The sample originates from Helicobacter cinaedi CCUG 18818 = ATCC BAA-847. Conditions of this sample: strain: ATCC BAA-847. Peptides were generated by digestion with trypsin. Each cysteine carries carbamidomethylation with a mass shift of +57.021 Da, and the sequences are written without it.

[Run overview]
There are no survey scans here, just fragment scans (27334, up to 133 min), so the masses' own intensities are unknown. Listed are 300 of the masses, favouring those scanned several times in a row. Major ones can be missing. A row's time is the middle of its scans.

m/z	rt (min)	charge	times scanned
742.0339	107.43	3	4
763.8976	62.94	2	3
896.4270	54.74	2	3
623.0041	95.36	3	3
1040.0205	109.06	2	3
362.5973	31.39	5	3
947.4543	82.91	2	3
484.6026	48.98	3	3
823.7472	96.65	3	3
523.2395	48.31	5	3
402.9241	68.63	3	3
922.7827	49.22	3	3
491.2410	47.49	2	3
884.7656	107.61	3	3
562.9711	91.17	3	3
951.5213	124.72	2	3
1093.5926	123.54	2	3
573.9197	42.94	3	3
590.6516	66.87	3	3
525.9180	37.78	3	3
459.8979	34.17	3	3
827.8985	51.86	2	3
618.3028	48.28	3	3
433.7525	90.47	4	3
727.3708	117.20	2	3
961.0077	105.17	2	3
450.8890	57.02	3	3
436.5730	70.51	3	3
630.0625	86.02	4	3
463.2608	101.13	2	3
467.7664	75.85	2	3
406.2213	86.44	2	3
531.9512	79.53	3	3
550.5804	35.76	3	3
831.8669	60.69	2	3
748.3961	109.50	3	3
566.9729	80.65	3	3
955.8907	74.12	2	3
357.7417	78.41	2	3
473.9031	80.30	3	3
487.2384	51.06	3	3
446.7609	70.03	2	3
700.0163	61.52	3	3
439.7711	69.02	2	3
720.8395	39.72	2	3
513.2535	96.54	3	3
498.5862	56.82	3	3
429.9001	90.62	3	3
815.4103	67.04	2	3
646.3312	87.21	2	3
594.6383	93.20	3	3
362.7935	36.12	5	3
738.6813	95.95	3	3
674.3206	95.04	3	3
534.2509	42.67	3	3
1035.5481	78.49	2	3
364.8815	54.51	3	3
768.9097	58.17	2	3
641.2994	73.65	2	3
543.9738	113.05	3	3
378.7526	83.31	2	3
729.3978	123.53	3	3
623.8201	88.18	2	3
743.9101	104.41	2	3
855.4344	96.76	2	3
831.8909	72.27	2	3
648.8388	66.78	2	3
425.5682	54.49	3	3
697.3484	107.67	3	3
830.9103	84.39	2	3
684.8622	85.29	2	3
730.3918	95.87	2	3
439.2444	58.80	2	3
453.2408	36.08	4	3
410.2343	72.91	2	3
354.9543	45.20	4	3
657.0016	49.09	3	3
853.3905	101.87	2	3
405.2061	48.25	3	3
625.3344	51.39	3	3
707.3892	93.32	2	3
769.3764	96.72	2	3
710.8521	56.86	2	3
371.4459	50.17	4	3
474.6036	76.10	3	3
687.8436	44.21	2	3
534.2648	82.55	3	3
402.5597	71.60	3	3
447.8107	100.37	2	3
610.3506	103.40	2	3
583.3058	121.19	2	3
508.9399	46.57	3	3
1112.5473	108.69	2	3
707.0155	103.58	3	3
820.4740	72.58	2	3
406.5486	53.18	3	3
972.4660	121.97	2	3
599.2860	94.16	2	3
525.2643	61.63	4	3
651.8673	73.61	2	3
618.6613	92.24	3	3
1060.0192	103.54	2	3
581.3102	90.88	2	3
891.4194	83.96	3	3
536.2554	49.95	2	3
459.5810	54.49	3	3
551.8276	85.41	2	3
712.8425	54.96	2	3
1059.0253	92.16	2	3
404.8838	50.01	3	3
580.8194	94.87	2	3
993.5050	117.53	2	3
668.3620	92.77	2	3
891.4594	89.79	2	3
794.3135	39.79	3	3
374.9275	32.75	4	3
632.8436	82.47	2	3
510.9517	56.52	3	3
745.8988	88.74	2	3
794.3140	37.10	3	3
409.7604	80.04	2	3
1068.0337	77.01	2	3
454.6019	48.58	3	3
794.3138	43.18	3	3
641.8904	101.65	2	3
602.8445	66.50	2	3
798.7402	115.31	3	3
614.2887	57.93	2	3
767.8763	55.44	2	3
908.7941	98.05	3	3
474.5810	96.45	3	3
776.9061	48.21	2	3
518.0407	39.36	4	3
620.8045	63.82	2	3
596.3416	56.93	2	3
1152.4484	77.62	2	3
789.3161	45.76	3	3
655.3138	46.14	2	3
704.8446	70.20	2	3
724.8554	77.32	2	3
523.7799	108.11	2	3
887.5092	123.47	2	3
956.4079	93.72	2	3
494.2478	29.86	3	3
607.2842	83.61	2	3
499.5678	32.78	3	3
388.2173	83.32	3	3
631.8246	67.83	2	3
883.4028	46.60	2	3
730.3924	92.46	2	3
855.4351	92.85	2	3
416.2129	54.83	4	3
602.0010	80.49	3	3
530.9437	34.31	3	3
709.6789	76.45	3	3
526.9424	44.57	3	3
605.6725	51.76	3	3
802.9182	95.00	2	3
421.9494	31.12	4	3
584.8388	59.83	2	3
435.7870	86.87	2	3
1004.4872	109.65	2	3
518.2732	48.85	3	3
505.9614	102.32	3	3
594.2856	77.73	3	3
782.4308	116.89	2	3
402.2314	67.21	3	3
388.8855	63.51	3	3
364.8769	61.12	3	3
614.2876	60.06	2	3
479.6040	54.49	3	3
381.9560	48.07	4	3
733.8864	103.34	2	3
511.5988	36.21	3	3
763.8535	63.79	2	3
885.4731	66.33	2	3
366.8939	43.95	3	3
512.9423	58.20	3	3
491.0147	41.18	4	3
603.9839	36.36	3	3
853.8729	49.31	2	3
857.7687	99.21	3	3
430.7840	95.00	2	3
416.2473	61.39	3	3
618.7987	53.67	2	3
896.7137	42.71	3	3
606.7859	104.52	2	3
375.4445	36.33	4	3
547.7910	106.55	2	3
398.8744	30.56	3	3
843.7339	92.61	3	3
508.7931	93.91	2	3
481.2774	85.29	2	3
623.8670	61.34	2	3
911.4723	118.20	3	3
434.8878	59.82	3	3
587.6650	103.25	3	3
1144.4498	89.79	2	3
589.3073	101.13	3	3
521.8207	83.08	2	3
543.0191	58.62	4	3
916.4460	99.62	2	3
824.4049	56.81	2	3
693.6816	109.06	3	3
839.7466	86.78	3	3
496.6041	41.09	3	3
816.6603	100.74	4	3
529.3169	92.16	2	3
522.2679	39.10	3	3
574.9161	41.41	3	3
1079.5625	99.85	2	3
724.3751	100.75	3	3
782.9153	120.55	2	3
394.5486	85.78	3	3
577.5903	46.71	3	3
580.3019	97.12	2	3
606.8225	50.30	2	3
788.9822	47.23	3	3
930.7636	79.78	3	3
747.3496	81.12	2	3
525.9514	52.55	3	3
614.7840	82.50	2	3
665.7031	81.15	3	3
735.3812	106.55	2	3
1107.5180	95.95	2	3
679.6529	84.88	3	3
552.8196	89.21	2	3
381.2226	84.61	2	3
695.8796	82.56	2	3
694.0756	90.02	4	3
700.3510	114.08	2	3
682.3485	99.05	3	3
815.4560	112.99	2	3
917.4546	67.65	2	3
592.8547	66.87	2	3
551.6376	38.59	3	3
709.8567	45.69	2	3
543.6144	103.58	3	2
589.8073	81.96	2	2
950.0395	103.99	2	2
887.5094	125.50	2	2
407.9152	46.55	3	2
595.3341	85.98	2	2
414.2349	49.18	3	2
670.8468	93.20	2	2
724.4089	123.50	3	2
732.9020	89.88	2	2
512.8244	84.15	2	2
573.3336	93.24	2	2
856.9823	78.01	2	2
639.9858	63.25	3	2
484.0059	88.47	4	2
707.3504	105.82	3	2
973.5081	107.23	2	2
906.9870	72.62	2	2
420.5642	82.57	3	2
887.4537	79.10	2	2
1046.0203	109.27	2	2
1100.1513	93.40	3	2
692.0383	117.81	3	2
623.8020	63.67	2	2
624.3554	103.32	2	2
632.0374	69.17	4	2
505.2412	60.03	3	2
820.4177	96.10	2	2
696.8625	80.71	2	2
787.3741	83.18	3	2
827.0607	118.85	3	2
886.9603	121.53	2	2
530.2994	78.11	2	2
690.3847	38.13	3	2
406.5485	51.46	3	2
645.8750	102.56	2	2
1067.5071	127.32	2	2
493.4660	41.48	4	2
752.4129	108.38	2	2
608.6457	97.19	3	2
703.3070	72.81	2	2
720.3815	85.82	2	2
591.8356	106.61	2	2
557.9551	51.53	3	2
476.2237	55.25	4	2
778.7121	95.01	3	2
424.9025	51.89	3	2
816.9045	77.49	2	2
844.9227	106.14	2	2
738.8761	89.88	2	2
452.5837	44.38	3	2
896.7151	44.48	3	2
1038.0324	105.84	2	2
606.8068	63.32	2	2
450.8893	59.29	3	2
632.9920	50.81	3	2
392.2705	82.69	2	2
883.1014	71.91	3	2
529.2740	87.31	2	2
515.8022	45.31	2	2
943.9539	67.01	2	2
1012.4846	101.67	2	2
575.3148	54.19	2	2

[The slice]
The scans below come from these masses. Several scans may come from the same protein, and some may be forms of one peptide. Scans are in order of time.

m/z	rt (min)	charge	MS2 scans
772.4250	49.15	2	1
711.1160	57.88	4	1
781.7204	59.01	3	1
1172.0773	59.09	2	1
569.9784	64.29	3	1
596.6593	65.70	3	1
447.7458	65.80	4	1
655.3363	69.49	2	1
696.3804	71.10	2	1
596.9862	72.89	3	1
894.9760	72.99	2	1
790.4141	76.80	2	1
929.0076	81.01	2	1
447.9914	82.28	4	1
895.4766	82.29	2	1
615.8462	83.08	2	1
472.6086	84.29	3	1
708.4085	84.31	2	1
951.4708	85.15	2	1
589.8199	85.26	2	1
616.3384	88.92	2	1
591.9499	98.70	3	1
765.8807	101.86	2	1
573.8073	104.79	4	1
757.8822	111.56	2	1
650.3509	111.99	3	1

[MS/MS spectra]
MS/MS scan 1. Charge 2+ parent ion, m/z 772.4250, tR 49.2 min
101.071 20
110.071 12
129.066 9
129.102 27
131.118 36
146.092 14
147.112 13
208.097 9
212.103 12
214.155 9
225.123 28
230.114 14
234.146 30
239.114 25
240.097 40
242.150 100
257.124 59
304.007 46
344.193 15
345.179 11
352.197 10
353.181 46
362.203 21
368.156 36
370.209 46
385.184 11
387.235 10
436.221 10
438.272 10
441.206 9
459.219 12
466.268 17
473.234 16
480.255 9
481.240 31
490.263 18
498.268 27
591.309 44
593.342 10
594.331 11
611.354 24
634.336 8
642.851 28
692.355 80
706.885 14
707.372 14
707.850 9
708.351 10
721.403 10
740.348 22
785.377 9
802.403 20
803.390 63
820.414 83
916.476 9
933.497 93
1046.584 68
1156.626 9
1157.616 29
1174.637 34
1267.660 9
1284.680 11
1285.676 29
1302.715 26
Interpretation: IQQQLIQTTQQSK
Est. probability: 99%
Other contenders: n/a
Protein: Periplasmic protein (HCBAA847_1321, A0AAI8MNI8)
What each peak is:
ion	m/z
immonium Q	101.071
y1-H2O+	129.102
y1+	147.112
internal-QT-H2O	212.103
a2+	214.155
b2-NH3+	225.123
internal-QT	230.114
y2+	234.146
b2+	242.150
internal-QQ	257.124
y3-H2O+	344.193
y3-NH3+	345.179
b3-H2O+	352.197
b3-NH3+	353.181
y3+	362.203
b3+	370.209
internal-QQQ	385.184
internal-QTTQ	459.219
y4-NH3+	473.234
b4-H2O+	480.255
b4-NH3+	481.240
y4+	490.263
b4+	498.268
y5+	591.309
b5-H2O+	593.342
b5-NH3+	594.331
b5+	611.354
y11-H2O++	642.851
y6+	692.355
y12-H2O++	706.885
y12-NH3++	707.372
y7-H2O+	802.403
y7-NH3+	803.390
y7+	820.414
y8-NH3+	916.476
y8+	933.497
y9+	1046.584
y10-H2O+	1156.626
y10-NH3+	1157.616
y10+	1174.637
y11-H2O+	1284.680
y11-NH3+	1285.676
y11+	1302.715

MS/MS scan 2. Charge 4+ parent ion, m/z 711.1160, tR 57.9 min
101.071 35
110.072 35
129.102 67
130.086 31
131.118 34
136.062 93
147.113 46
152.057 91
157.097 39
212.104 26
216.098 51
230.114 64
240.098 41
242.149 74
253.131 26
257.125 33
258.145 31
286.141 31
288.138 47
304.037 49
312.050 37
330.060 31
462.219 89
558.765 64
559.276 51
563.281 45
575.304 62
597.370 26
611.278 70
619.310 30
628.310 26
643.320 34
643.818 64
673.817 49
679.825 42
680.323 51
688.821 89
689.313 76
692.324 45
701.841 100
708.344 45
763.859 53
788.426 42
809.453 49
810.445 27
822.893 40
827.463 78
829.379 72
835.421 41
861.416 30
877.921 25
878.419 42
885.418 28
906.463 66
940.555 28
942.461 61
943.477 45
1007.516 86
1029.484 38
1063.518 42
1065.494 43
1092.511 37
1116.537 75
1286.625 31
Interpretation: LQQKVETIQQTQEGISSLHESQNSK as its M+1 isotope
Est. probability: 99%
Other contenders: n/a
Protein: Periplasmic protein (HCBAA847_1321, A0AAI8MNI8)
What each peak is:
ion	m/z
immonium Q	101.071
immonium H	110.072
y1-H2O+	129.102
y1-NH3+	130.086
y1+	147.113
y4-NH3++	230.114
b2+	242.149
internal-GIS	258.145
y10++	558.765
y5+	563.281
b5+	597.370
y12++	643.818
y6+	692.324
y13++	708.344
y14-NH3++	763.859
b7-H2O+	809.453
b7-NH3+	810.445
y15++	822.893
b7+	827.463
y7+	829.379
y16-H2O++	877.921
y16-NH3++	878.419
b16++	906.463
b8+	940.555
y8+	942.461
y9+	1029.484
y10+	1116.537
y12+	1286.625

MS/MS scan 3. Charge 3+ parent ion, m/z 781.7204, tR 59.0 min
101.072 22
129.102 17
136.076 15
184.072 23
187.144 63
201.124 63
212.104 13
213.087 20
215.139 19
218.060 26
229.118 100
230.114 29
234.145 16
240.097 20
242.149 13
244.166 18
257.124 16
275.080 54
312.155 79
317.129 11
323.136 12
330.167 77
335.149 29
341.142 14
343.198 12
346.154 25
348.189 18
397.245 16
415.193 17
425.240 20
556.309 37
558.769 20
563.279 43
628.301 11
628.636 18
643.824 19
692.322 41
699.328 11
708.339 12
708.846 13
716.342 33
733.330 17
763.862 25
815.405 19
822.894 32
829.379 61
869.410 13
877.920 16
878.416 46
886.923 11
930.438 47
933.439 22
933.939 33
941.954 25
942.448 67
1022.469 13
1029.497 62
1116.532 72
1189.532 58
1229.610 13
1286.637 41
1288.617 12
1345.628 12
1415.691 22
Interpretation: VETIQQTQEGISSLHESQNSK
Est. probability: 99%
Other contenders: n/a
Protein: Periplasmic protein (HCBAA847_1321, A0AAI8MNI8)
What each peak is:
ion	m/z
immonium Q	101.072
y1-H2O+	129.102
internal-TI-CO	187.144
a2+	201.124
internal-TI	215.139
b2+	229.118
y4-NH3++	230.114
y2+	234.145
internal-IQ	242.149
internal-QQ	257.124
b3-H2O+	312.155
b3+	330.167
internal-TIQ	343.198
y3+	348.189
y7++	415.193
b4-H2O+	425.240
y10++	558.769
y5+	563.279
y12++	643.824
y6+	692.322
y13-H2O++	699.328
y13++	708.339
y13++ iso1	708.846
y14-NH3++	763.862
y15++	822.894
y7+	829.379
y16-H2O++	877.920
y16-NH3++	878.416
y16++	886.923
y17-H2O++	941.954
y9+	1029.497
y10+	1116.532
y11+	1229.610
y12+	1286.637
y13+	1415.691

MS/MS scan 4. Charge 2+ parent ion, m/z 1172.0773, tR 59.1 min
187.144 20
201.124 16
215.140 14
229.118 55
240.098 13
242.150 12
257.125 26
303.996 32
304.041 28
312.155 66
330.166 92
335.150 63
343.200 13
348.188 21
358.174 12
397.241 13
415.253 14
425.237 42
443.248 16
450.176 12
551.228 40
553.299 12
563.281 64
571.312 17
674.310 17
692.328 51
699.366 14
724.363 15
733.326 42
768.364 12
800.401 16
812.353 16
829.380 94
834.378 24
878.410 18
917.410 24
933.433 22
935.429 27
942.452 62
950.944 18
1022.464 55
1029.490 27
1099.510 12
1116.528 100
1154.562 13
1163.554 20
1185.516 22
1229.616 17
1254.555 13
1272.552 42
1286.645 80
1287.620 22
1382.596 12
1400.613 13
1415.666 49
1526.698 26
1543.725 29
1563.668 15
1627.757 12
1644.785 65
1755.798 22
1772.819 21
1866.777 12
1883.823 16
The same neutral mass as scan 3, at another charge and at about the same time. The peaks in common include scan 3's y5+, y6+, y7+, y9+, y10+, y11+, y12+ and y13+.
Interpretation: VETIQQTQEGISSLHESQNSK
Est. probability: 99%
Other contenders: n/a
Protein: Periplasmic protein (HCBAA847_1321, A0AAI8MNI8)
What each peak is:
ion	m/z
internal-TI-CO	187.144
a2+	201.124
internal-TI	215.140
b2+	229.118
internal-IQ	242.150
internal-QQ	257.125
b3-H2O+	312.155
b3+	330.166
internal-TIQ	343.200
y3+	348.188
internal-QQT	358.174
a4+	415.253
b4-H2O+	425.237
b4+	443.248
b5-H2O+	553.299
y5+	563.281
b5+	571.312
y6-H2O+	674.310
y6+	692.328
b6+	699.366
b7+	800.401
y7-NH3+	812.353
y7+	829.380
y16-NH3++	878.410
y8+	942.452
y17++	950.944
y9+	1029.490
y10-NH3+	1099.510
y10+	1116.528
p-NH3++	1163.554
y11+	1229.616
y12+	1286.645
y13+	1415.666
y14-NH3+	1526.698
y14+	1543.725
y15-NH3+	1627.757
y15+	1644.785
y16-NH3+	1755.798
y16+	1772.819

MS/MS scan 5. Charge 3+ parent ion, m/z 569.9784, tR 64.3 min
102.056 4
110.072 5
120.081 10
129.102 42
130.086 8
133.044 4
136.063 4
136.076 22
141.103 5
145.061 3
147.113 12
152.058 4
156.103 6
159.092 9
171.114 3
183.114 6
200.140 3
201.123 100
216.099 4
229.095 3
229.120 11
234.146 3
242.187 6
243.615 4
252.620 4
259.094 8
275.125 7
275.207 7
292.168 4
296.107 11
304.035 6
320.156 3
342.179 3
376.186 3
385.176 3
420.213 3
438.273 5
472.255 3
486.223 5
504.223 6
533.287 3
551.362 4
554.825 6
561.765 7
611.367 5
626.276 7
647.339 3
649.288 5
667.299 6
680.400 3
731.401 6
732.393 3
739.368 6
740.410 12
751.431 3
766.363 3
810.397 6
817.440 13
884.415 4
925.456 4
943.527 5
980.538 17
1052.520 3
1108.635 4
Interpretation: DIEELKTQAELYKK
Est. probability: 99%
Other contenders: n/a
Protein: Periplasmic protein (HCBAA847_1321, A0AAI8MNI8)
What each peak is:
ion	m/z
immonium E	102.056
y1-H2O+	129.102
y1-NH3+	130.086
immonium Y	136.076
y1+	147.113
a2+	201.123
b2+	229.120
internal-LK	242.187
internal-EE	259.094
y2+	275.207
internal-YK	292.168
y3+	438.273
y4+	551.362
y9++	554.825
y10++	611.367
y5+	680.400
y12-H2O++	731.401
y12++	740.410
y6+	751.431
y8+	980.538
y9+	1108.635

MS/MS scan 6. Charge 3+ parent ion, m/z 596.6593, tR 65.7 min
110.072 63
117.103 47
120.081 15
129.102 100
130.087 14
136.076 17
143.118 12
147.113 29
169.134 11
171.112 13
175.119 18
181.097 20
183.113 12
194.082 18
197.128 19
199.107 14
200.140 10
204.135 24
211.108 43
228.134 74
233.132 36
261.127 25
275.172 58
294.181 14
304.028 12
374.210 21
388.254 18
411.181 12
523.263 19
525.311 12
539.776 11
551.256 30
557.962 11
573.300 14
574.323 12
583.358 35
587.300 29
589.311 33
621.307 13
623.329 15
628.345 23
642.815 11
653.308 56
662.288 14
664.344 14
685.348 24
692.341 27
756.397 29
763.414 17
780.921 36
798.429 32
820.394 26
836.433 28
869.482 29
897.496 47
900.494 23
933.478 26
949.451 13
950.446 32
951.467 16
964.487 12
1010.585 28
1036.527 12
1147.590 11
Interpretation: VQLENGHIVLCHIAGK
Est. probability: 99%
Other contenders: n/a
Protein: Translation initiation factor IF-1 (infA, A0AAI8MLJ7)
What each peak is:
ion	m/z
immonium H	110.072
y1-H2O+	129.102
y1-NH3+	130.087
y1+	147.113
a2+	200.140
y2+	204.135
b2-NH3+	211.108
b2+	228.134
y3+	275.172
y4+	388.254
internal-LCH	411.181
y5+	525.311
y10++	574.323
b11-H2O++	623.329
y6+	685.348
b12-NH3++	692.341
y14++	780.921
y7+	798.429
y15-NH3++	836.433
y8+	897.496
y9+	1010.585
Probable co-eluting peptide: M[Oxidation]LLQAVEM[Oxidation]AR [z=2] - y1+ 175.119, b2+ 261.127, b3+ 374.210, y5+ 621.307, y7+ 820.394, y8+ 933.478

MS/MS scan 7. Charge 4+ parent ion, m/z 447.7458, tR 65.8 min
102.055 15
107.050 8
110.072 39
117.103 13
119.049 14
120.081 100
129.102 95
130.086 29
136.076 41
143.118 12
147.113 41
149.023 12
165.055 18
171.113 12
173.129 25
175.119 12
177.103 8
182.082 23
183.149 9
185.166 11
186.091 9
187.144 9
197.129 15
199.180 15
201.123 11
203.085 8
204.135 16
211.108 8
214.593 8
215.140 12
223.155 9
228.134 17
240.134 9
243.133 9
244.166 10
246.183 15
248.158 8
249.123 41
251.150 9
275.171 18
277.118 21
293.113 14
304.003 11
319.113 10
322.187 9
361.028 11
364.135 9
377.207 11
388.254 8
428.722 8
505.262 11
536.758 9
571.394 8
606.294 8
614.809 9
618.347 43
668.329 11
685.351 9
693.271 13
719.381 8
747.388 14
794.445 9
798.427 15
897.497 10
The same neutral mass as scan 6, at another charge and at about the same time. The peaks in common include that scan's b2+, y1+, y2+, y3+, y4+, y6+, y7+ and y8+.
Interpretation: VQLENGHIVLCHIAGK
Est. probability: 99%
Other contenders: n/a
Protein: Translation initiation factor IF-1 (infA, A0AAI8MLJ7)
What each peak is:
ion	m/z
immonium E	102.055
immonium H	110.072
y1-H2O+	129.102
y1-NH3+	130.086
y1+	147.113
y2+	204.135
b2-NH3+	211.108
b2+	228.134
y3+	275.171
internal-HIA	322.187
y4+	388.254
b13+++	505.262
y6+	685.351
y7+	798.427
y8+	897.497

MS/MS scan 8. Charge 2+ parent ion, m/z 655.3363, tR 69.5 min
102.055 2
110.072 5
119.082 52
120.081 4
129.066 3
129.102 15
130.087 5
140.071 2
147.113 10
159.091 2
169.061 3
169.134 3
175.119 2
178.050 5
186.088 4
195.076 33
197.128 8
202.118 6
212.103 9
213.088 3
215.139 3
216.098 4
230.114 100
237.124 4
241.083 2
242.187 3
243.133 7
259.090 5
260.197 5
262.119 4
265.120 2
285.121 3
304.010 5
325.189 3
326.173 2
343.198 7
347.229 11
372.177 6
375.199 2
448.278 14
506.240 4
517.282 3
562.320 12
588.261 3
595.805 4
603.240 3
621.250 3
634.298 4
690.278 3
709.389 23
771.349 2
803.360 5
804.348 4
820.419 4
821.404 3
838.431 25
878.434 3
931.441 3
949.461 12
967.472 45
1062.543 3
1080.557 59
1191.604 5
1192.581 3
Interpretation: TQIEEFNTSLK
Est. probability: 99%
Other contenders: n/a
Protein: Periplasmic protein (HCBAA847_1321, A0AAI8MNI8)
What each peak is:
ion	m/z
immonium E	102.055
immonium F	120.081
y1-H2O+	129.102
y1-NH3+	130.087
y1+	147.113
a2+	202.118
b2-H2O+	212.103
b2-NH3+	213.088
internal-IE-CO	215.139
internal-NT	216.098
b2+	230.114
y2-H2O+	242.187
internal-IE	243.133
y2+	260.197
internal-FN	262.119
b3-H2O+	325.189
b3-NH3+	326.173
b3+	343.198
y3+	347.229
internal-IEE	372.177
y4+	448.278
y5+	562.320
y10-H2O++	595.805
y6+	709.389
y7-H2O+	820.419
y7-NH3+	821.404
y7+	838.431
y8-H2O+	949.461
y8+	967.472
y9-H2O+	1062.543
y9+	1080.557

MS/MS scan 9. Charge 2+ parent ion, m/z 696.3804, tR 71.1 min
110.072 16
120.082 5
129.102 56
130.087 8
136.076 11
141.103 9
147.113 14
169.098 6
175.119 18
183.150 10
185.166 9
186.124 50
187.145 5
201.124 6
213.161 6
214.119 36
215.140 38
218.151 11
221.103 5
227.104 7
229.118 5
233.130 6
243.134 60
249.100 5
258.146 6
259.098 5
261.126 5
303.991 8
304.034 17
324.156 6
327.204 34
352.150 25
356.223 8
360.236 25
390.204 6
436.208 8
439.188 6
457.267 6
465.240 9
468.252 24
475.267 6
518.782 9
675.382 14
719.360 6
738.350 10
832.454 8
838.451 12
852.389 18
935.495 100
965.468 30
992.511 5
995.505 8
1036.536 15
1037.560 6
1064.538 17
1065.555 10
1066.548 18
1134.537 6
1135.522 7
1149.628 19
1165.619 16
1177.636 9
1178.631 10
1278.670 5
Interpretation: IELTPYSLDKGR
Est. probability: 99%
Other contenders: n/a
Protein: Translation initiation factor IF-1 (infA, A0AAI8MLJ7)
What each peak is:
ion	m/z
immonium Y	136.076
y1+	175.119
a2+	215.140
b2+	243.134
b3+	356.223
y3+	360.236
b4+	457.267
y8++	468.252
y4+	475.267
y9++	518.782
y6+	675.382
y7+	838.451
y8+	935.495
y9+	1036.536
y10+	1149.628
y11+	1278.670

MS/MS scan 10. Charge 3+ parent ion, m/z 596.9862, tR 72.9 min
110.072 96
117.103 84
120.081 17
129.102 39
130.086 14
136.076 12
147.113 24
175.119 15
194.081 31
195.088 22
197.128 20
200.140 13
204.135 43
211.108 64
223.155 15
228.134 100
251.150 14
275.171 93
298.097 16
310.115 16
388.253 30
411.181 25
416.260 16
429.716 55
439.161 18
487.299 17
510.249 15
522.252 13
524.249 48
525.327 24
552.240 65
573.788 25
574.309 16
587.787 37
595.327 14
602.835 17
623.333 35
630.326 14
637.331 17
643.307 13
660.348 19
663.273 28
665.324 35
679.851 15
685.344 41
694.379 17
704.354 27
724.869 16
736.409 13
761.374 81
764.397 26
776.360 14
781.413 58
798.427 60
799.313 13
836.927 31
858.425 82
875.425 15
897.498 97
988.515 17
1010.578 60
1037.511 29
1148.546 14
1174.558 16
Relative to scan 6, the neutral mass is about 0.98 Da heavier. The peaks in common include scan 6's y1+, y2+, y3+, y4+, y6+, y7+, y8+ and y9+. Shifted by that mass, divided by the ion's charge: scan 6's y14++ to 781.413.
Interpretation: VQLEN[Deamidated]GHIVLCHIAGK
Est. probability: 98%
Other contenders: n/a
Protein: Translation initiation factor IF-1 (infA, A0AAI8MLJ7)
What each peak is:
ion	m/z
immonium H	110.072
y1-H2O+	129.102
y1-NH3+	130.086
y1+	147.113
internal-GH	195.088
a2+	200.140
y2+	204.135
b2-NH3+	211.108
internal-HI-CO	223.155
b2+	228.134
internal-HI	251.150
y3+	275.171
internal-CH	298.097
internal-N[Deamidated]GH	310.115
y4+	388.253
internal-LCH	411.181
internal-EN[Deamidated]GH	439.161
internal-VLCH	510.249
y11++	602.835
y12++	660.348
y6+	685.344
y13++	724.869
y14++	781.413
y7+	798.427
y15-NH3++	836.927
b8-NH3+	875.425
y8+	897.498
y9+	1010.578

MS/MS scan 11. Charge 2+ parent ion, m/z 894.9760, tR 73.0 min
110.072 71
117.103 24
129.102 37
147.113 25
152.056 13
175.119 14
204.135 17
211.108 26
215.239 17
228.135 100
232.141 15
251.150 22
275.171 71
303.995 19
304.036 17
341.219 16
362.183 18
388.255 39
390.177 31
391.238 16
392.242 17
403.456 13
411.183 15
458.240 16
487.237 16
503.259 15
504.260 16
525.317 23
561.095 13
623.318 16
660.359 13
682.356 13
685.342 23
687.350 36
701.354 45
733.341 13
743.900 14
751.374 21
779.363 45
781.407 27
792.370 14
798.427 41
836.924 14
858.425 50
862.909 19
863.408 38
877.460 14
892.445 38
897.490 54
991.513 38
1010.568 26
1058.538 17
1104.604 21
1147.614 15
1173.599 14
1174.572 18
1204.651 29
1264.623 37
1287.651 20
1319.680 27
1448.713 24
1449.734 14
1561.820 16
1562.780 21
The same neutral mass as scan 10, at another charge and at about the same time. The peaks in common include that scan's y3+, y4+, y6+, y7+, y8+, y9+, y12++ and y14++.
Interpretation: VQLEN[Deamidated]GHIVLCHIAGK
Est. probability: 99%
Other contenders: n/a
Protein: Translation initiation factor IF-1 (infA, A0AAI8MLJ7)
What each peak is:
ion	m/z
immonium H	110.072
y1-H2O+	129.102
y1+	147.113
y2+	204.135
b2-NH3+	211.108
b2+	228.135
internal-HI	251.150
y3+	275.171
b3+	341.219
y4+	388.255
internal-LCH	411.183
y5+	525.317
y12++	660.359
y6+	685.342
b12++	701.354
a7+	751.374
b7+	779.363
y14++	781.407
y7+	798.427
y15-NH3++	836.924
b8+	892.445
y8+	897.490
b9+	991.513
y9+	1010.568
b10+	1104.604
y11+	1204.651
b11+	1264.623
y12+	1319.680
y13+	1448.713
y14+	1561.820

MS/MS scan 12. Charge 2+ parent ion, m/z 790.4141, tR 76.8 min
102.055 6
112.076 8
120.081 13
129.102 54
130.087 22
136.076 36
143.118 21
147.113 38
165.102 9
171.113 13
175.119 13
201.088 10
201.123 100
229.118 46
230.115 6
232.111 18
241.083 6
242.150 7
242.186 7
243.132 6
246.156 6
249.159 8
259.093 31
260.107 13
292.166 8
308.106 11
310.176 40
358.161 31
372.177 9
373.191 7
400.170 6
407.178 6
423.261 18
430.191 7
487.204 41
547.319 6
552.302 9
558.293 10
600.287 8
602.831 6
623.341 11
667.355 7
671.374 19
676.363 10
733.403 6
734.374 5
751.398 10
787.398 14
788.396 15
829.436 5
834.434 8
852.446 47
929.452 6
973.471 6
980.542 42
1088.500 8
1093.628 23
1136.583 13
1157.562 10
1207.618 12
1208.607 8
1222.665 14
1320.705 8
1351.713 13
Against scan 5, this peptide measures about 128.10 Da lighter. Shared peaks include scan 5's b2+ and y1+. Moved by the same mass: scan 5's y3+ to 310.176 (y2+ here), y4+ to 423.261 (y3+ here), y5+ to 552.302 (y4+ here), y6+ to 623.341 (y5+ here), y8+ to 852.446 (y7+ here).
Interpretation: DIEELKTQAELYK
Est. probability: 99%
Other contenders: n/a
Protein: Periplasmic protein (HCBAA847_1321, A0AAI8MNI8)
What each peak is:
ion	m/z
immonium E	102.055
y1-H2O+	129.102
y1-NH3+	130.087
immonium Y	136.076
y1+	147.113
internal-AE	201.088
a2+	201.123
b2+	229.118
internal-TQ	230.115
internal-EE-H2O	241.083
internal-LK	242.186
internal-IE	243.132
internal-EE	259.093
y2-H2O+	292.166
y2+	310.176
b3+	358.161
internal-IEE	372.177
y3+	423.261
internal-TQAE	430.191
b4+	487.204
y9++	547.319
y4+	552.302
b5+	600.287
y10-H2O++	602.831
y5+	623.341
y11-H2O++	667.355
y11++	676.363
y6-NH3+	734.374
y6+	751.398
b7+	829.436
y7-H2O+	834.434
y7+	852.446
y8+	980.542
y9+	1093.628
b10+	1157.562
y10+	1222.665
y11+	1351.713

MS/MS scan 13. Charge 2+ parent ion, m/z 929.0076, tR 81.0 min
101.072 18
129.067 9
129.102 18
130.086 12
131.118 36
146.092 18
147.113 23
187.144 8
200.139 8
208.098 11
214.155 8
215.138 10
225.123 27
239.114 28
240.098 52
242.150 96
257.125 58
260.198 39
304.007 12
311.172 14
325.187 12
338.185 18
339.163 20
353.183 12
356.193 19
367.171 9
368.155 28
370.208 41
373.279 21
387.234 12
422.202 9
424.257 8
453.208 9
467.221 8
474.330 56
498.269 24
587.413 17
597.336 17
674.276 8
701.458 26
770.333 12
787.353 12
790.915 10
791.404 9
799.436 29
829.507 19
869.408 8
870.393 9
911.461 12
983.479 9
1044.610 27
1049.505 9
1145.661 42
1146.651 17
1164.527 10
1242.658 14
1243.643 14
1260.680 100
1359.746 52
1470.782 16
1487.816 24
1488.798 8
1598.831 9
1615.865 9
Interpretation: LQQQVDTNTQNITLLK
Est. probability: 99%
Other contenders: n/a
Protein: Periplasmic protein (HCBAA847_1321, A0AAI8MNI8)
What each peak is:
ion	m/z
immonium Q	101.072
y1-H2O+	129.102
y1-NH3+	130.086
y1+	147.113
internal-IT-CO	187.144
a2+	214.155
internal-IT	215.138
b2-NH3+	225.123
b2+	242.150
internal-QQ	257.125
y2+	260.198
b3-NH3+	353.183
internal-QQV	356.193
b3+	370.208
y3+	373.279
y4+	474.330
b4+	498.269
y5+	587.413
b5+	597.336
y6+	701.458
y14-H2O++	799.436
y7+	829.507
y9+	1044.610
y10+	1145.661
y11-H2O+	1242.658
y11-NH3+	1243.643
y11+	1260.680
y12+	1359.746
y13-NH3+	1470.782
y13+	1487.816
y14-NH3+	1598.831
y14+	1615.865

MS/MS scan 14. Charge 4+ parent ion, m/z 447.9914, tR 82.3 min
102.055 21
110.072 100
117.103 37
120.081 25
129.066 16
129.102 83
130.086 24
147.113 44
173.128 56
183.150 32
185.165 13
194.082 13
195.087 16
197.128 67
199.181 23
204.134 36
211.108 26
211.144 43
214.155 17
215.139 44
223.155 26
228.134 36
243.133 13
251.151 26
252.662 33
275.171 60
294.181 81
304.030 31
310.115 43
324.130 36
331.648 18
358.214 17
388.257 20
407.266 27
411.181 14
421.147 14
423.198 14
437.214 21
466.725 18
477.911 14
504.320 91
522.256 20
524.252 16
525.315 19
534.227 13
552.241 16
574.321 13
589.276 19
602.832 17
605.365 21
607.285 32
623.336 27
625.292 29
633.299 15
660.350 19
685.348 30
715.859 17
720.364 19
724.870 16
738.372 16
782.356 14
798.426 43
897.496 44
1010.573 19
Same neutral mass as scan 10, in a different charge state, but 9 min later. The peaks in common include that scan's y4+, y6+, y7+, y8+, y9+, y11++, y12++ and y13++.
Interpretation: VQLEN[Deamidated]GHIVLCHIAGK
Est. probability: 90%
Other contenders: n/a
Protein: Translation initiation factor IF-1 (infA, A0AAI8MLJ7)
What each peak is:
ion	m/z
immonium E	102.055
immonium H	110.072
y1-H2O+	129.102
y1-NH3+	130.086
y1+	147.113
y2+	204.134
b2-NH3+	211.108
b2+	228.134
y3+	275.171
internal-N[Deamidated]GH	310.115
y4+	388.257
internal-LCH	411.181
internal-N[Deamidated]GHI	423.198
y5+	525.315
y10++	574.321
y11++	602.832
b6-NH3+	625.292
y12++	660.350
y6+	685.348
y13-H2O++	715.859
y13++	724.870
y7+	798.426
y8+	897.496
y9+	1010.573

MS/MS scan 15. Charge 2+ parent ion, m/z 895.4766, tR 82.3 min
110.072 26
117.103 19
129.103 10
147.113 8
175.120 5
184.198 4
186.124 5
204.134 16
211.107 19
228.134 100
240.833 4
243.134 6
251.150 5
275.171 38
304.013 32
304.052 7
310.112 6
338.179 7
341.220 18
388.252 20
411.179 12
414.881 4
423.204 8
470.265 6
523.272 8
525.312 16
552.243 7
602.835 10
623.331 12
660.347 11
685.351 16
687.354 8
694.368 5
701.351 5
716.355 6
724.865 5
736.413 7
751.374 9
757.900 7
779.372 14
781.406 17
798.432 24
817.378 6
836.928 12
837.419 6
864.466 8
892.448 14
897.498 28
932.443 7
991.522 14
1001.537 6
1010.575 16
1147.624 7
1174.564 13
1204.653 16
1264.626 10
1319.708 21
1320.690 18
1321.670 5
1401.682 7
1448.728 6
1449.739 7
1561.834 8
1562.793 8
Interpretation: VQLEN[Deamidated]GHIVLCHIAGK as its M+1 isotope
Est. probability: 90%
Other contenders: n/a
Protein: Translation initiation factor IF-1 (infA, A0AAI8MLJ7)
What each peak is:
ion	m/z
immonium H	110.072
y1-H2O+	129.103
y1+	147.113
y2-H2O+	186.124
y2+	204.134
b2-NH3+	211.107
b2+	228.134
internal-LE	243.134
internal-HI	251.150
y3+	275.171
internal-N[Deamidated]GH	310.112
b3+	341.220
y4+	388.252
internal-LCH	411.179
b4+	470.265
y5+	525.312
y11++	602.835
y12++	660.347
y6+	685.351
b12++	701.351
y13-NH3++	716.355
y13++	724.865
a7+	751.374
b13++	757.900
b7+	779.372
y14++	781.406
y7+	798.432
y15-NH3++	836.928
b8+	892.448
y8+	897.498
b9+	991.522
y9+	1010.575
y10+	1147.624
y11+	1204.653
b11+	1264.626
y12+	1319.708
b12+	1401.682
y13+	1448.728
y13+ iso1	1449.739
y14+	1561.834

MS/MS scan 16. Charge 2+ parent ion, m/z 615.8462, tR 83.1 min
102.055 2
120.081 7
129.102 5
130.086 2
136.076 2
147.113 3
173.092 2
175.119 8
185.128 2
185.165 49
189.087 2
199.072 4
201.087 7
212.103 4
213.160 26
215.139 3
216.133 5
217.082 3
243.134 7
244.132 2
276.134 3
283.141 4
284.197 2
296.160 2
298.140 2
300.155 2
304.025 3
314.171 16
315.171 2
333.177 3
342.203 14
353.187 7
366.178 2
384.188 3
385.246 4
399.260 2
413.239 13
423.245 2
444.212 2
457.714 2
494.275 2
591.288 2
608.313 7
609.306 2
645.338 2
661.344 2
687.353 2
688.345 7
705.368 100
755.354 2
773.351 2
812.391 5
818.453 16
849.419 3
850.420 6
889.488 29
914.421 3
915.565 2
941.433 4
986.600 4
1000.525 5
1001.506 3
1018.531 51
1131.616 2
Interpretation: VIEALPNATFR
Est. probability: 99%
Other contenders: n/a
Protein: Translation initiation factor IF-1 (infA, A0AAI8MLJ7)
What each peak is:
ion	m/z
immonium E	102.055
immonium F	120.081
internal-AT	173.092
y1+	175.119
internal-AL	185.128
a2+	185.165
internal-EA	201.087
internal-PN	212.103
b2+	213.160
internal-IE-CO	215.139
internal-IE	243.134
internal-PNA	283.141
internal-IEA-H2O	296.160
internal-IEA	314.171
b3+	342.203
y6++	353.187
internal-PNAT	384.188
a4+	385.246
b4+	413.239
y4+	494.275
y5-NH3+	591.288
y5+	608.313
y6-H2O+	687.353
y6-NH3+	688.345
y6+	705.368
y7+	818.453
y8+	889.488
y9-H2O+	1000.525
y9-NH3+	1001.506
y9+	1018.531
y10+	1131.616

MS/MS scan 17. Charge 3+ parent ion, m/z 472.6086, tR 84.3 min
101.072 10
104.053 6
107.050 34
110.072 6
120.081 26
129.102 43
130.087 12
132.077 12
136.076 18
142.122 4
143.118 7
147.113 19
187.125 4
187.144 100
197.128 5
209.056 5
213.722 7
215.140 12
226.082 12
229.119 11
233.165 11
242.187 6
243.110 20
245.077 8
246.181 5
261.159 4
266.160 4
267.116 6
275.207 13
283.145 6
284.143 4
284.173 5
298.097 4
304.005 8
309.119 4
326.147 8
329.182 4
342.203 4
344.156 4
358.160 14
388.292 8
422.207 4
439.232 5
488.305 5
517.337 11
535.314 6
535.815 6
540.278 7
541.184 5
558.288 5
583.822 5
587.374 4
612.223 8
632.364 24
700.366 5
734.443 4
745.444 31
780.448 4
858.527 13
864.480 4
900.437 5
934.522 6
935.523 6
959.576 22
Interpretation: TLNQTILDELKK
Est. probability: 99%
Other contenders: n/a
Protein: Periplasmic protein (HCBAA847_1321, A0AAI8MNI8)
What each peak is:
ion	m/z
immonium Q	101.072
y1-H2O+	129.102
y1-NH3+	130.087
y1+	147.113
a2+	187.144
b2-H2O+	197.128
b2+	215.140
internal-LD	229.119
internal-LK	242.187
internal-NQ	243.110
internal-DE	245.077
y2+	275.207
internal-NQT-H2O	326.147
b3+	329.182
internal-ILD	342.203
internal-NQT	344.156
internal-LDE	358.160
y3+	388.292
b4-H2O+	439.232
y4+	517.337
y9-H2O++	535.314
y9-NH3++	535.815
b5-H2O+	540.278
b5+	558.288
y5+	632.364
y6+	745.444
y7+	858.527
y8+	959.576

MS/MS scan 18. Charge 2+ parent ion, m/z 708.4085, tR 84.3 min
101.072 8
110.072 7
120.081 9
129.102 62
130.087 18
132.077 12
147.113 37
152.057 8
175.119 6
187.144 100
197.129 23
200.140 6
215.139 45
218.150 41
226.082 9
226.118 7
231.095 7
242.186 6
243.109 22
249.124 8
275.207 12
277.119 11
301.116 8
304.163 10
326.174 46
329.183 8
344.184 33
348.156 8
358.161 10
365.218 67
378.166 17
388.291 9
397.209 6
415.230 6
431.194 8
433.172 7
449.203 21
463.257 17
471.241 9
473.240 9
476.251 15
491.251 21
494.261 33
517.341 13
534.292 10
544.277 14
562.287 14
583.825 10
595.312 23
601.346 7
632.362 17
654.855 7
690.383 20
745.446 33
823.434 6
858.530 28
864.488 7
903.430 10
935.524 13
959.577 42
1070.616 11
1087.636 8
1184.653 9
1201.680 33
Same neutral mass as scan 17, at another charge and at about the same time. Recurring here: scan 17's b3+, y1+, y2+, y3+, y5+, y6+, y7+ and y8+.
Interpretation: TLNQTILDELKK
Est. probability: 99%
Other contenders: n/a
Protein: Periplasmic protein (HCBAA847_1321, A0AAI8MNI8)
What each peak is:
ion	m/z
immonium Q	101.072
y1-H2O+	129.102
y1-NH3+	130.087
y1+	147.113
a2+	187.144
b2-H2O+	197.129
b2+	215.139
y2+	275.207
b3+	329.183
internal-LDE	358.161
y3+	388.291
internal-ILDE	471.241
y10++	601.346
y5+	632.362
y6+	745.446
y7+	858.530
y8+	959.577
y9-NH3+	1070.616
y9+	1087.636
y10-NH3+	1184.653
y10+	1201.680

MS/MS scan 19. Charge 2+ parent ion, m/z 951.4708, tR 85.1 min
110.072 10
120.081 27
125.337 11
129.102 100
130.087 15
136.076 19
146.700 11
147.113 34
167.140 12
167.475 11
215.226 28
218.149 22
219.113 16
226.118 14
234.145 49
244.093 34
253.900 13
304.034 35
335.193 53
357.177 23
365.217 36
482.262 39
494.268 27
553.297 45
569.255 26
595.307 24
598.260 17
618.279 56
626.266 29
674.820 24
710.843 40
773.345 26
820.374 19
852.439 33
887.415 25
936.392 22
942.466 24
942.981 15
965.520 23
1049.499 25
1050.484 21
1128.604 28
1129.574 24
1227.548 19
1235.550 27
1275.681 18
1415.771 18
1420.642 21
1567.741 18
Interpretation: KAECHFYLGEIAFTSK as its M+1 isotope
Est. probability: 99%
Other contenders: n/a
Protein: Periplasmic protein (HCBAA847_1321, A0AAI8MNI8)
What each peak is:
ion	m/z
immonium H	110.072
immonium F	120.081
y1-H2O+	129.102
y1-NH3+	130.087
immonium Y	136.076
y1+	147.113
internal-AF	219.113
y2+	234.145
y3+	335.193
y4+	482.262
y5+	553.297
b10++	618.279
b5+	626.266
b11++	674.820
b6+	773.345
y8+	852.439
b7+	936.392
p-NH3++	942.466
y9+	965.520
b8+	1049.499
y10+	1128.604
b10+	1235.550
y11+	1275.681

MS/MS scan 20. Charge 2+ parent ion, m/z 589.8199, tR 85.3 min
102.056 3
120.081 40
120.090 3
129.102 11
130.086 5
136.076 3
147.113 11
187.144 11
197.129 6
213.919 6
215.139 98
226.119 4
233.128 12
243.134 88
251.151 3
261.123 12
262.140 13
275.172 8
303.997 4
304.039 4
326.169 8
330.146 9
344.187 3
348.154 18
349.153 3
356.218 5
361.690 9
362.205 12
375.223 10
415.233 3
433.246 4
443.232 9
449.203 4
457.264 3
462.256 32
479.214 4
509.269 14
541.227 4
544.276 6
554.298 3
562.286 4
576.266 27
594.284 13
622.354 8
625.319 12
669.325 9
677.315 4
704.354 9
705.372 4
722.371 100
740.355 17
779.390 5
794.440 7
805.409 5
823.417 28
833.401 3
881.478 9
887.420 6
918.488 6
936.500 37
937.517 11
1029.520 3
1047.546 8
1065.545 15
Relative to scan 9, the neutral mass is about 213.12 Da lighter. Recurring here: that scan's b2+, b3+ and b4+. Moved by the same mass: that scan's y3+ to 147.113 (y1+ here), y4+ to 262.140 (y2+ here), y6+ to 462.256 (y4+ here), y7+ to 625.319 (y5+ here), y8+ to 722.371 (y6+ here).
Interpretation: IELTPYSLDK
Est. probability: 99%
Other contenders: n/a
Protein: Translation initiation factor IF-1 (infA, A0AAI8MLJ7)
What each peak is:
ion	m/z
immonium E	102.056
y1-H2O+	129.102
y1-NH3+	130.086
immonium Y	136.076
y1+	147.113
a2+	215.139
internal-PY-CO	233.128
b2+	243.134
internal-PY	261.123
y2+	262.140
internal-PYS-H2O	330.146
internal-PYS	348.154
b3+	356.218
y6++	361.690
y3+	375.223
internal-TPYS	449.203
b4+	457.264
y4+	462.256
internal-YSLD	479.214
internal-PYSLD	576.266
y5+	625.319
y6-H2O+	704.354
y6+	722.371
y7-H2O+	805.409
y7+	823.417
y8-H2O+	918.488
y8+	936.500
y9+	1065.545
Probable co-eluting peptide: KPAEGADAFSATLFSGAK [z=3] - y3+ 275.172, y4+ 362.205, y5+ 509.269, y6+ 622.354, b8+ 740.355, y8+ 794.440, b9+ 887.420

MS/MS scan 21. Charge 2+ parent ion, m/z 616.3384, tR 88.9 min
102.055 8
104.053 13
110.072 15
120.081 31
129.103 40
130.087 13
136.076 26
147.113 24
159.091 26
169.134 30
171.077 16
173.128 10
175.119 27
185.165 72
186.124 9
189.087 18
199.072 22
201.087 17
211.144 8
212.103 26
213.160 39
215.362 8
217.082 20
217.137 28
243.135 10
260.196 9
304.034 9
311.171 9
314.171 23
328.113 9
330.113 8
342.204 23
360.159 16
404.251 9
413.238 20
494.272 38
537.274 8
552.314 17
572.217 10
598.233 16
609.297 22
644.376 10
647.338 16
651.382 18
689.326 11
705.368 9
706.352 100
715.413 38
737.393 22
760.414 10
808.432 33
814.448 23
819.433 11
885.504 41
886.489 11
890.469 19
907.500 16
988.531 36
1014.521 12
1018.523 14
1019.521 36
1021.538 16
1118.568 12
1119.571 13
Relative to scan 16, this peptide measures about 0.98 Da heavier. The peaks in common include that scan's b2+, b3+, b4+, y1+ and y4+. Shifted by that mass: scan 16's y5+ to 609.297, y6+ to 706.352, y7+ to 819.433, y8+ to 890.469, y9+ to 1019.521.
Interpretation: VIEALPN[Deamidated]ATFR
Est. probability: 99%
Other contenders: n/a
Protein: Translation initiation factor IF-1 (infA, A0AAI8MLJ7)
What each peak is:
ion	m/z
immonium E	102.055
immonium F	120.081
y1+	175.119
a2+	185.165
b2+	213.160
internal-IEA	314.171
b3+	342.204
b4+	413.238
y4+	494.272
y5+	609.297
y6-NH3+	689.326
y6+	706.352
y7+	819.433
y8+	890.469
y9+	1019.521

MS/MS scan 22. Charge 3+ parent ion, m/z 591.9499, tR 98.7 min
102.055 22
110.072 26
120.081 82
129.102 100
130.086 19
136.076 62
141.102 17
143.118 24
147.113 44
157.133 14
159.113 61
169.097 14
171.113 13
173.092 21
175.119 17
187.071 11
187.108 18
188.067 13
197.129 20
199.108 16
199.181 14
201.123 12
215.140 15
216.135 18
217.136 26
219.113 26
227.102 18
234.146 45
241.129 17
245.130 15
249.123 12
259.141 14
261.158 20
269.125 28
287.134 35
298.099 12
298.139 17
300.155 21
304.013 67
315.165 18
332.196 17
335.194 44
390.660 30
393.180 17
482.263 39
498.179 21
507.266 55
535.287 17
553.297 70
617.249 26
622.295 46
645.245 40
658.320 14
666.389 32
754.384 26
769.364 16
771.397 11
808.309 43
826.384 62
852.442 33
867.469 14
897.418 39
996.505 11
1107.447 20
Interpretation: AECHFYLGEIAFTSK as its M+1 isotope
Est. probability: 99%
Other contenders: n/a
Protein: Periplasmic protein (HCBAA847_1321, A0AAI8MNI8)
What each peak is:
ion	m/z
immonium E	102.055
immonium H	110.072
immonium F	120.081
y1-H2O+	129.102
y1-NH3+	130.086
immonium Y	136.076
y1+	147.113
a2+	173.092
y2-H2O+	216.135
y2+	234.146
internal-LGE	300.155
internal-IAF	332.196
y3+	335.194
y4+	482.263
b4+	498.179
y5-H2O+	535.287
y5+	553.297
a5+	617.249
b5+	645.245
y6+	666.389
b6+	808.309
y8+	852.442
b9+	1107.447

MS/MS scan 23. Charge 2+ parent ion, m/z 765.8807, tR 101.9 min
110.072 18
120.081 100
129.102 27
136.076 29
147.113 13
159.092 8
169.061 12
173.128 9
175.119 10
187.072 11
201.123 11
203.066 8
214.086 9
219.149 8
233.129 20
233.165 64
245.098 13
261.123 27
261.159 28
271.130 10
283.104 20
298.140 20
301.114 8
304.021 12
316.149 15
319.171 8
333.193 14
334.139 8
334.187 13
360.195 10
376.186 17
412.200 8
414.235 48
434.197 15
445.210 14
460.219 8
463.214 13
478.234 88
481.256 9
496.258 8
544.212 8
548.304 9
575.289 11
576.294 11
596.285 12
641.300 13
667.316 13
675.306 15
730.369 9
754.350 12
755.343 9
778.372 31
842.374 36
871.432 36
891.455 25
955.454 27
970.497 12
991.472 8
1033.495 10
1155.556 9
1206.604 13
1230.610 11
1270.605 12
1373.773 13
Interpretation: FLDSLISNYPM[Oxidation]SK
Est. probability: 99%
Other contenders: n/a
Protein: Periplasmic protein (HCBAA847_1321, A0AAI8MNI8)
What each peak is:
ion	m/z
immonium F	120.081
y1-H2O+	129.102
immonium Y	136.076
y1+	147.113
internal-SL-CO	173.128
internal-SL	201.123
internal-DS	203.066
internal-YP-CO	233.129
a2+	233.165
internal-YP	261.123
b2+	261.159
internal-LDS-H2O	298.140
internal-LDS	316.149
b3+	376.186
y4-CH4SO+	414.235
b4-H2O+	445.210
y4-H2O+	460.219
b4+	463.214
y4+	478.234
a5+	548.304
b5+	576.294
y5+	641.300
y6+	755.343
y7-CH4SO+	778.372
y7+	842.374
y8-CH4SO+	891.455
y8+	955.454
y10+	1155.556
y11-CH4SO+	1206.604
y11+	1270.605

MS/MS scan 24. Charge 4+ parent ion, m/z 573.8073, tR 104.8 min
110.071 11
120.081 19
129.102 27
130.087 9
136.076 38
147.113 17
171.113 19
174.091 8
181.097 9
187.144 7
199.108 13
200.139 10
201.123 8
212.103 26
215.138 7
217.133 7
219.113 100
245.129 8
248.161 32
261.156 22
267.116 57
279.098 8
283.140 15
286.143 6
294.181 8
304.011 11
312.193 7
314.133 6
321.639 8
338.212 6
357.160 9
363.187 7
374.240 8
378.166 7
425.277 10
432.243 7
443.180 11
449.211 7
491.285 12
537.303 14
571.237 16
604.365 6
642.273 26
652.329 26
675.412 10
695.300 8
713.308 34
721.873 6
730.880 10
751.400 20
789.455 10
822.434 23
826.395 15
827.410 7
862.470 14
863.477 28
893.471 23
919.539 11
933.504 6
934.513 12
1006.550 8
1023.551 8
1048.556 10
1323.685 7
Interpretation: YMPTLLLHTAQSFNAIKDTK
Est. probability: 99%
Other contenders: n/a
Protein: Periplasmic protein (HCBAA847_1321, A0AAI8MNI8)
What each peak is:
ion	m/z
immonium H	110.071
immonium F	120.081
y1-H2O+	129.102
y1-NH3+	130.087
immonium Y	136.076
y1+	147.113
y2+	248.161
a2+	267.116
internal-PTL-H2O	294.181
internal-PTL	312.193
y3+	363.187
internal-PTLL	425.277
y4+	491.285
y5+	604.365
y6+	675.412
y13-H2O++	721.873
y13++	730.880
y7+	789.455
y9+	1023.551
y12+	1323.685

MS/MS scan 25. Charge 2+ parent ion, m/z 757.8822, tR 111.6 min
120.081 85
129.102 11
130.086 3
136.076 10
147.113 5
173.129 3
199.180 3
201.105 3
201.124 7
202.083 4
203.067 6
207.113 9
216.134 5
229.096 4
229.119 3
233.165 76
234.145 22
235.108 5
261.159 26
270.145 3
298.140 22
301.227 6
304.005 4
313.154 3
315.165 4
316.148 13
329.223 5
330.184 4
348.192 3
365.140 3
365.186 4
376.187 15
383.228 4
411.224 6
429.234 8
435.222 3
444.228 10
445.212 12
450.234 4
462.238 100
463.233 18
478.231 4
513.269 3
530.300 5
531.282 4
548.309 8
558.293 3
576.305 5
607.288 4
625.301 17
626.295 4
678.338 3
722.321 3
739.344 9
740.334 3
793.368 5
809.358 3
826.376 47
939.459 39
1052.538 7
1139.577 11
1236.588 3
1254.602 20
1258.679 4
Against scan 23, this peptide measures about 16.00 Da lighter. Recurring here: scan 23's b2+, b3+, b5+ and y1+. Shifted by that mass: that scan's y4+ to 462.238, y5+ to 625.301, y6+ to 739.344, y7+ to 826.376, y8+ to 939.459.
Interpretation: FLDSLISNYPMSK
Est. probability: 99%
Other contenders: n/a
Protein: Periplasmic protein (HCBAA847_1321, A0AAI8MNI8)
What each peak is:
ion	m/z
immonium F	120.081
y1-H2O+	129.102
y1-NH3+	130.086
immonium Y	136.076
y1+	147.113
internal-SL-CO	173.129
internal-SL	201.124
internal-SN	202.083
internal-DS	203.067
y2-H2O+	216.134
internal-LD	229.119
a2+	233.165
y2+	234.145
b2+	261.159
internal-LDS-H2O	298.140
internal-ISN	315.165
internal-LDS	316.148
a3+	348.192
y3+	365.186
b3+	376.187
internal-LDSL	429.234
y4-H2O+	444.228
b4-H2O+	445.212
y4+	462.238
internal-ISNY	478.231
a5+	548.309
b5-H2O+	558.293
b5+	576.305
y5-H2O+	607.288
y5+	625.301
y6-NH3+	722.321
y6+	739.344
y7+	826.376
y8+	939.459
y9+	1052.538
y10+	1139.577
y11-H2O+	1236.588
y11+	1254.602

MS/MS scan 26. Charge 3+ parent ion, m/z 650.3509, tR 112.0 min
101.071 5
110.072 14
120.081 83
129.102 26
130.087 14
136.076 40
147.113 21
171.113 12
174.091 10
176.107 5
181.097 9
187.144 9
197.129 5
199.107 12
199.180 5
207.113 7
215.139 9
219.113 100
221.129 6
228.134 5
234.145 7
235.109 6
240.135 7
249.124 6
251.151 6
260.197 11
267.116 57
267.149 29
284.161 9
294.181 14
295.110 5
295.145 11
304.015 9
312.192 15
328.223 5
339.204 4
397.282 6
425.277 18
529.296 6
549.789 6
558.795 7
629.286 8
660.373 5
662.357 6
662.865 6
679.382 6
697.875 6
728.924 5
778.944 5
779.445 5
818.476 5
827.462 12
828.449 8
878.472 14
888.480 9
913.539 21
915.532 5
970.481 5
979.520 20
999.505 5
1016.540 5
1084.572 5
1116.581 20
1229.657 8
Interpretation: YMPTLLLHTAQSFNAIK as its M+1 isotope
Est. probability: 99%
Other contenders: n/a
Protein: Periplasmic protein (HCBAA847_1321, A0AAI8MNI8)
What each peak is:
ion	m/z
immonium Q	101.071
immonium H	110.072
immonium F	120.081
y1-H2O+	129.102
y1-NH3+	130.087
immonium Y	136.076
y1+	147.113
internal-PT-CO	171.113
internal-PT-H2O	181.097
internal-TL-CO	187.144
internal-TL-H2O	197.129
internal-PT	199.107
internal-SF-CO	207.113
internal-TL	215.139
internal-SF	235.109
internal-LH	251.151
y2+	260.197
a2+	267.116
internal-PTL-H2O	294.181
b2+	295.110
internal-PTL	312.192
internal-TLL	328.223
internal-PTLL	425.277
y10-H2O++	549.789
y10++	558.795
y6-NH3+	662.357
y12-H2O++	662.865
y6+	679.382
y14++	778.944
y14++ iso1	779.445
y15++	827.462
y8+	878.472
y9+	979.520
y10+	1116.581
y11+	1229.657

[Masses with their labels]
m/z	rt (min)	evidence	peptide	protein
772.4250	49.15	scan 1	IQQQLIQTTQQSK	Periplasmic protein (A0AAI8MNI8)
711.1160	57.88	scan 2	LQQKVETIQQTQEGISSLHESQNSK as its M+1 isotope	Periplasmic protein (A0AAI8MNI8)
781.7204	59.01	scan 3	VETIQQTQEGISSLHESQNSK	Periplasmic protein (A0AAI8MNI8)
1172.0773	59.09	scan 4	VETIQQTQEGISSLHESQNSK	Periplasmic protein (A0AAI8MNI8)
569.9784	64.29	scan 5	DIEELKTQAELYKK	Periplasmic protein (A0AAI8MNI8)
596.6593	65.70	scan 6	VQLENGHIVLCHIAGK	infA
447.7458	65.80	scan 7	VQLENGHIVLCHIAGK	infA
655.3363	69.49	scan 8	TQIEEFNTSLK	Periplasmic protein (A0AAI8MNI8)
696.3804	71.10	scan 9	IELTPYSLDKGR	infA
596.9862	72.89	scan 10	VQLEN[Deamidated]GHIVLCHIAGK	infA
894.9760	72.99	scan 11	VQLEN[Deamidated]GHIVLCHIAGK	infA
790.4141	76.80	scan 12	DIEELKTQAELYK	Periplasmic protein (A0AAI8MNI8)
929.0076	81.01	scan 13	LQQQVDTNTQNITLLK	Periplasmic protein (A0AAI8MNI8)
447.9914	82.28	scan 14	VQLEN[Deamidated]GHIVLCHIAGK	infA
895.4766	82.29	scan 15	VQLEN[Deamidated]GHIVLCHIAGK as its M+1 isotope	infA
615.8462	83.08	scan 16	VIEALPNATFR	infA
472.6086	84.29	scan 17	TLNQTILDELKK	Periplasmic protein (A0AAI8MNI8)
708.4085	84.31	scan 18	TLNQTILDELKK	Periplasmic protein (A0AAI8MNI8)
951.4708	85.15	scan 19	KAECHFYLGEIAFTSK as its M+1 isotope	Periplasmic protein (A0AAI8MNI8)
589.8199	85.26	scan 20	IELTPYSLDK	infA
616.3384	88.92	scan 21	VIEALPN[Deamidated]ATFR	infA
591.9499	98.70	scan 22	AECHFYLGEIAFTSK as its M+1 isotope	Periplasmic protein (A0AAI8MNI8)
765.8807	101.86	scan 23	FLDSLISNYPM[Oxidation]SK	Periplasmic protein (A0AAI8MNI8)
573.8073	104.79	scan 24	YMPTLLLHTAQSFNAIKDTK	Periplasmic protein (A0AAI8MNI8)
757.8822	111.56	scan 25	FLDSLISNYPMSK	Periplasmic protein (A0AAI8MNI8)
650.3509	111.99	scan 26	YMPTLLLHTAQSFNAIK as its M+1 isotope	Periplasmic protein (A0AAI8MNI8)

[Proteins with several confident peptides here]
- Scans 1, 2, 3, 4, 5, 8, 12, 13, 17, 18, 19, 22, 23, 24, 25 and 26: 13 peptides of Periplasmic protein (HCBAA847_1321, A0AAI8MNI8). These scans cover residues 43-133, 194-209, 230-249 and 254-266 of its 281 residues.
- Scans 6, 7, 9, 10, 11, 14, 15, 16, 20 and 21: 4 peptides of Translation initiation factor IF-1 (infA, A0AAI8MLJ7). These scans cover residues 13-39 and 55-66 of its 72 residues.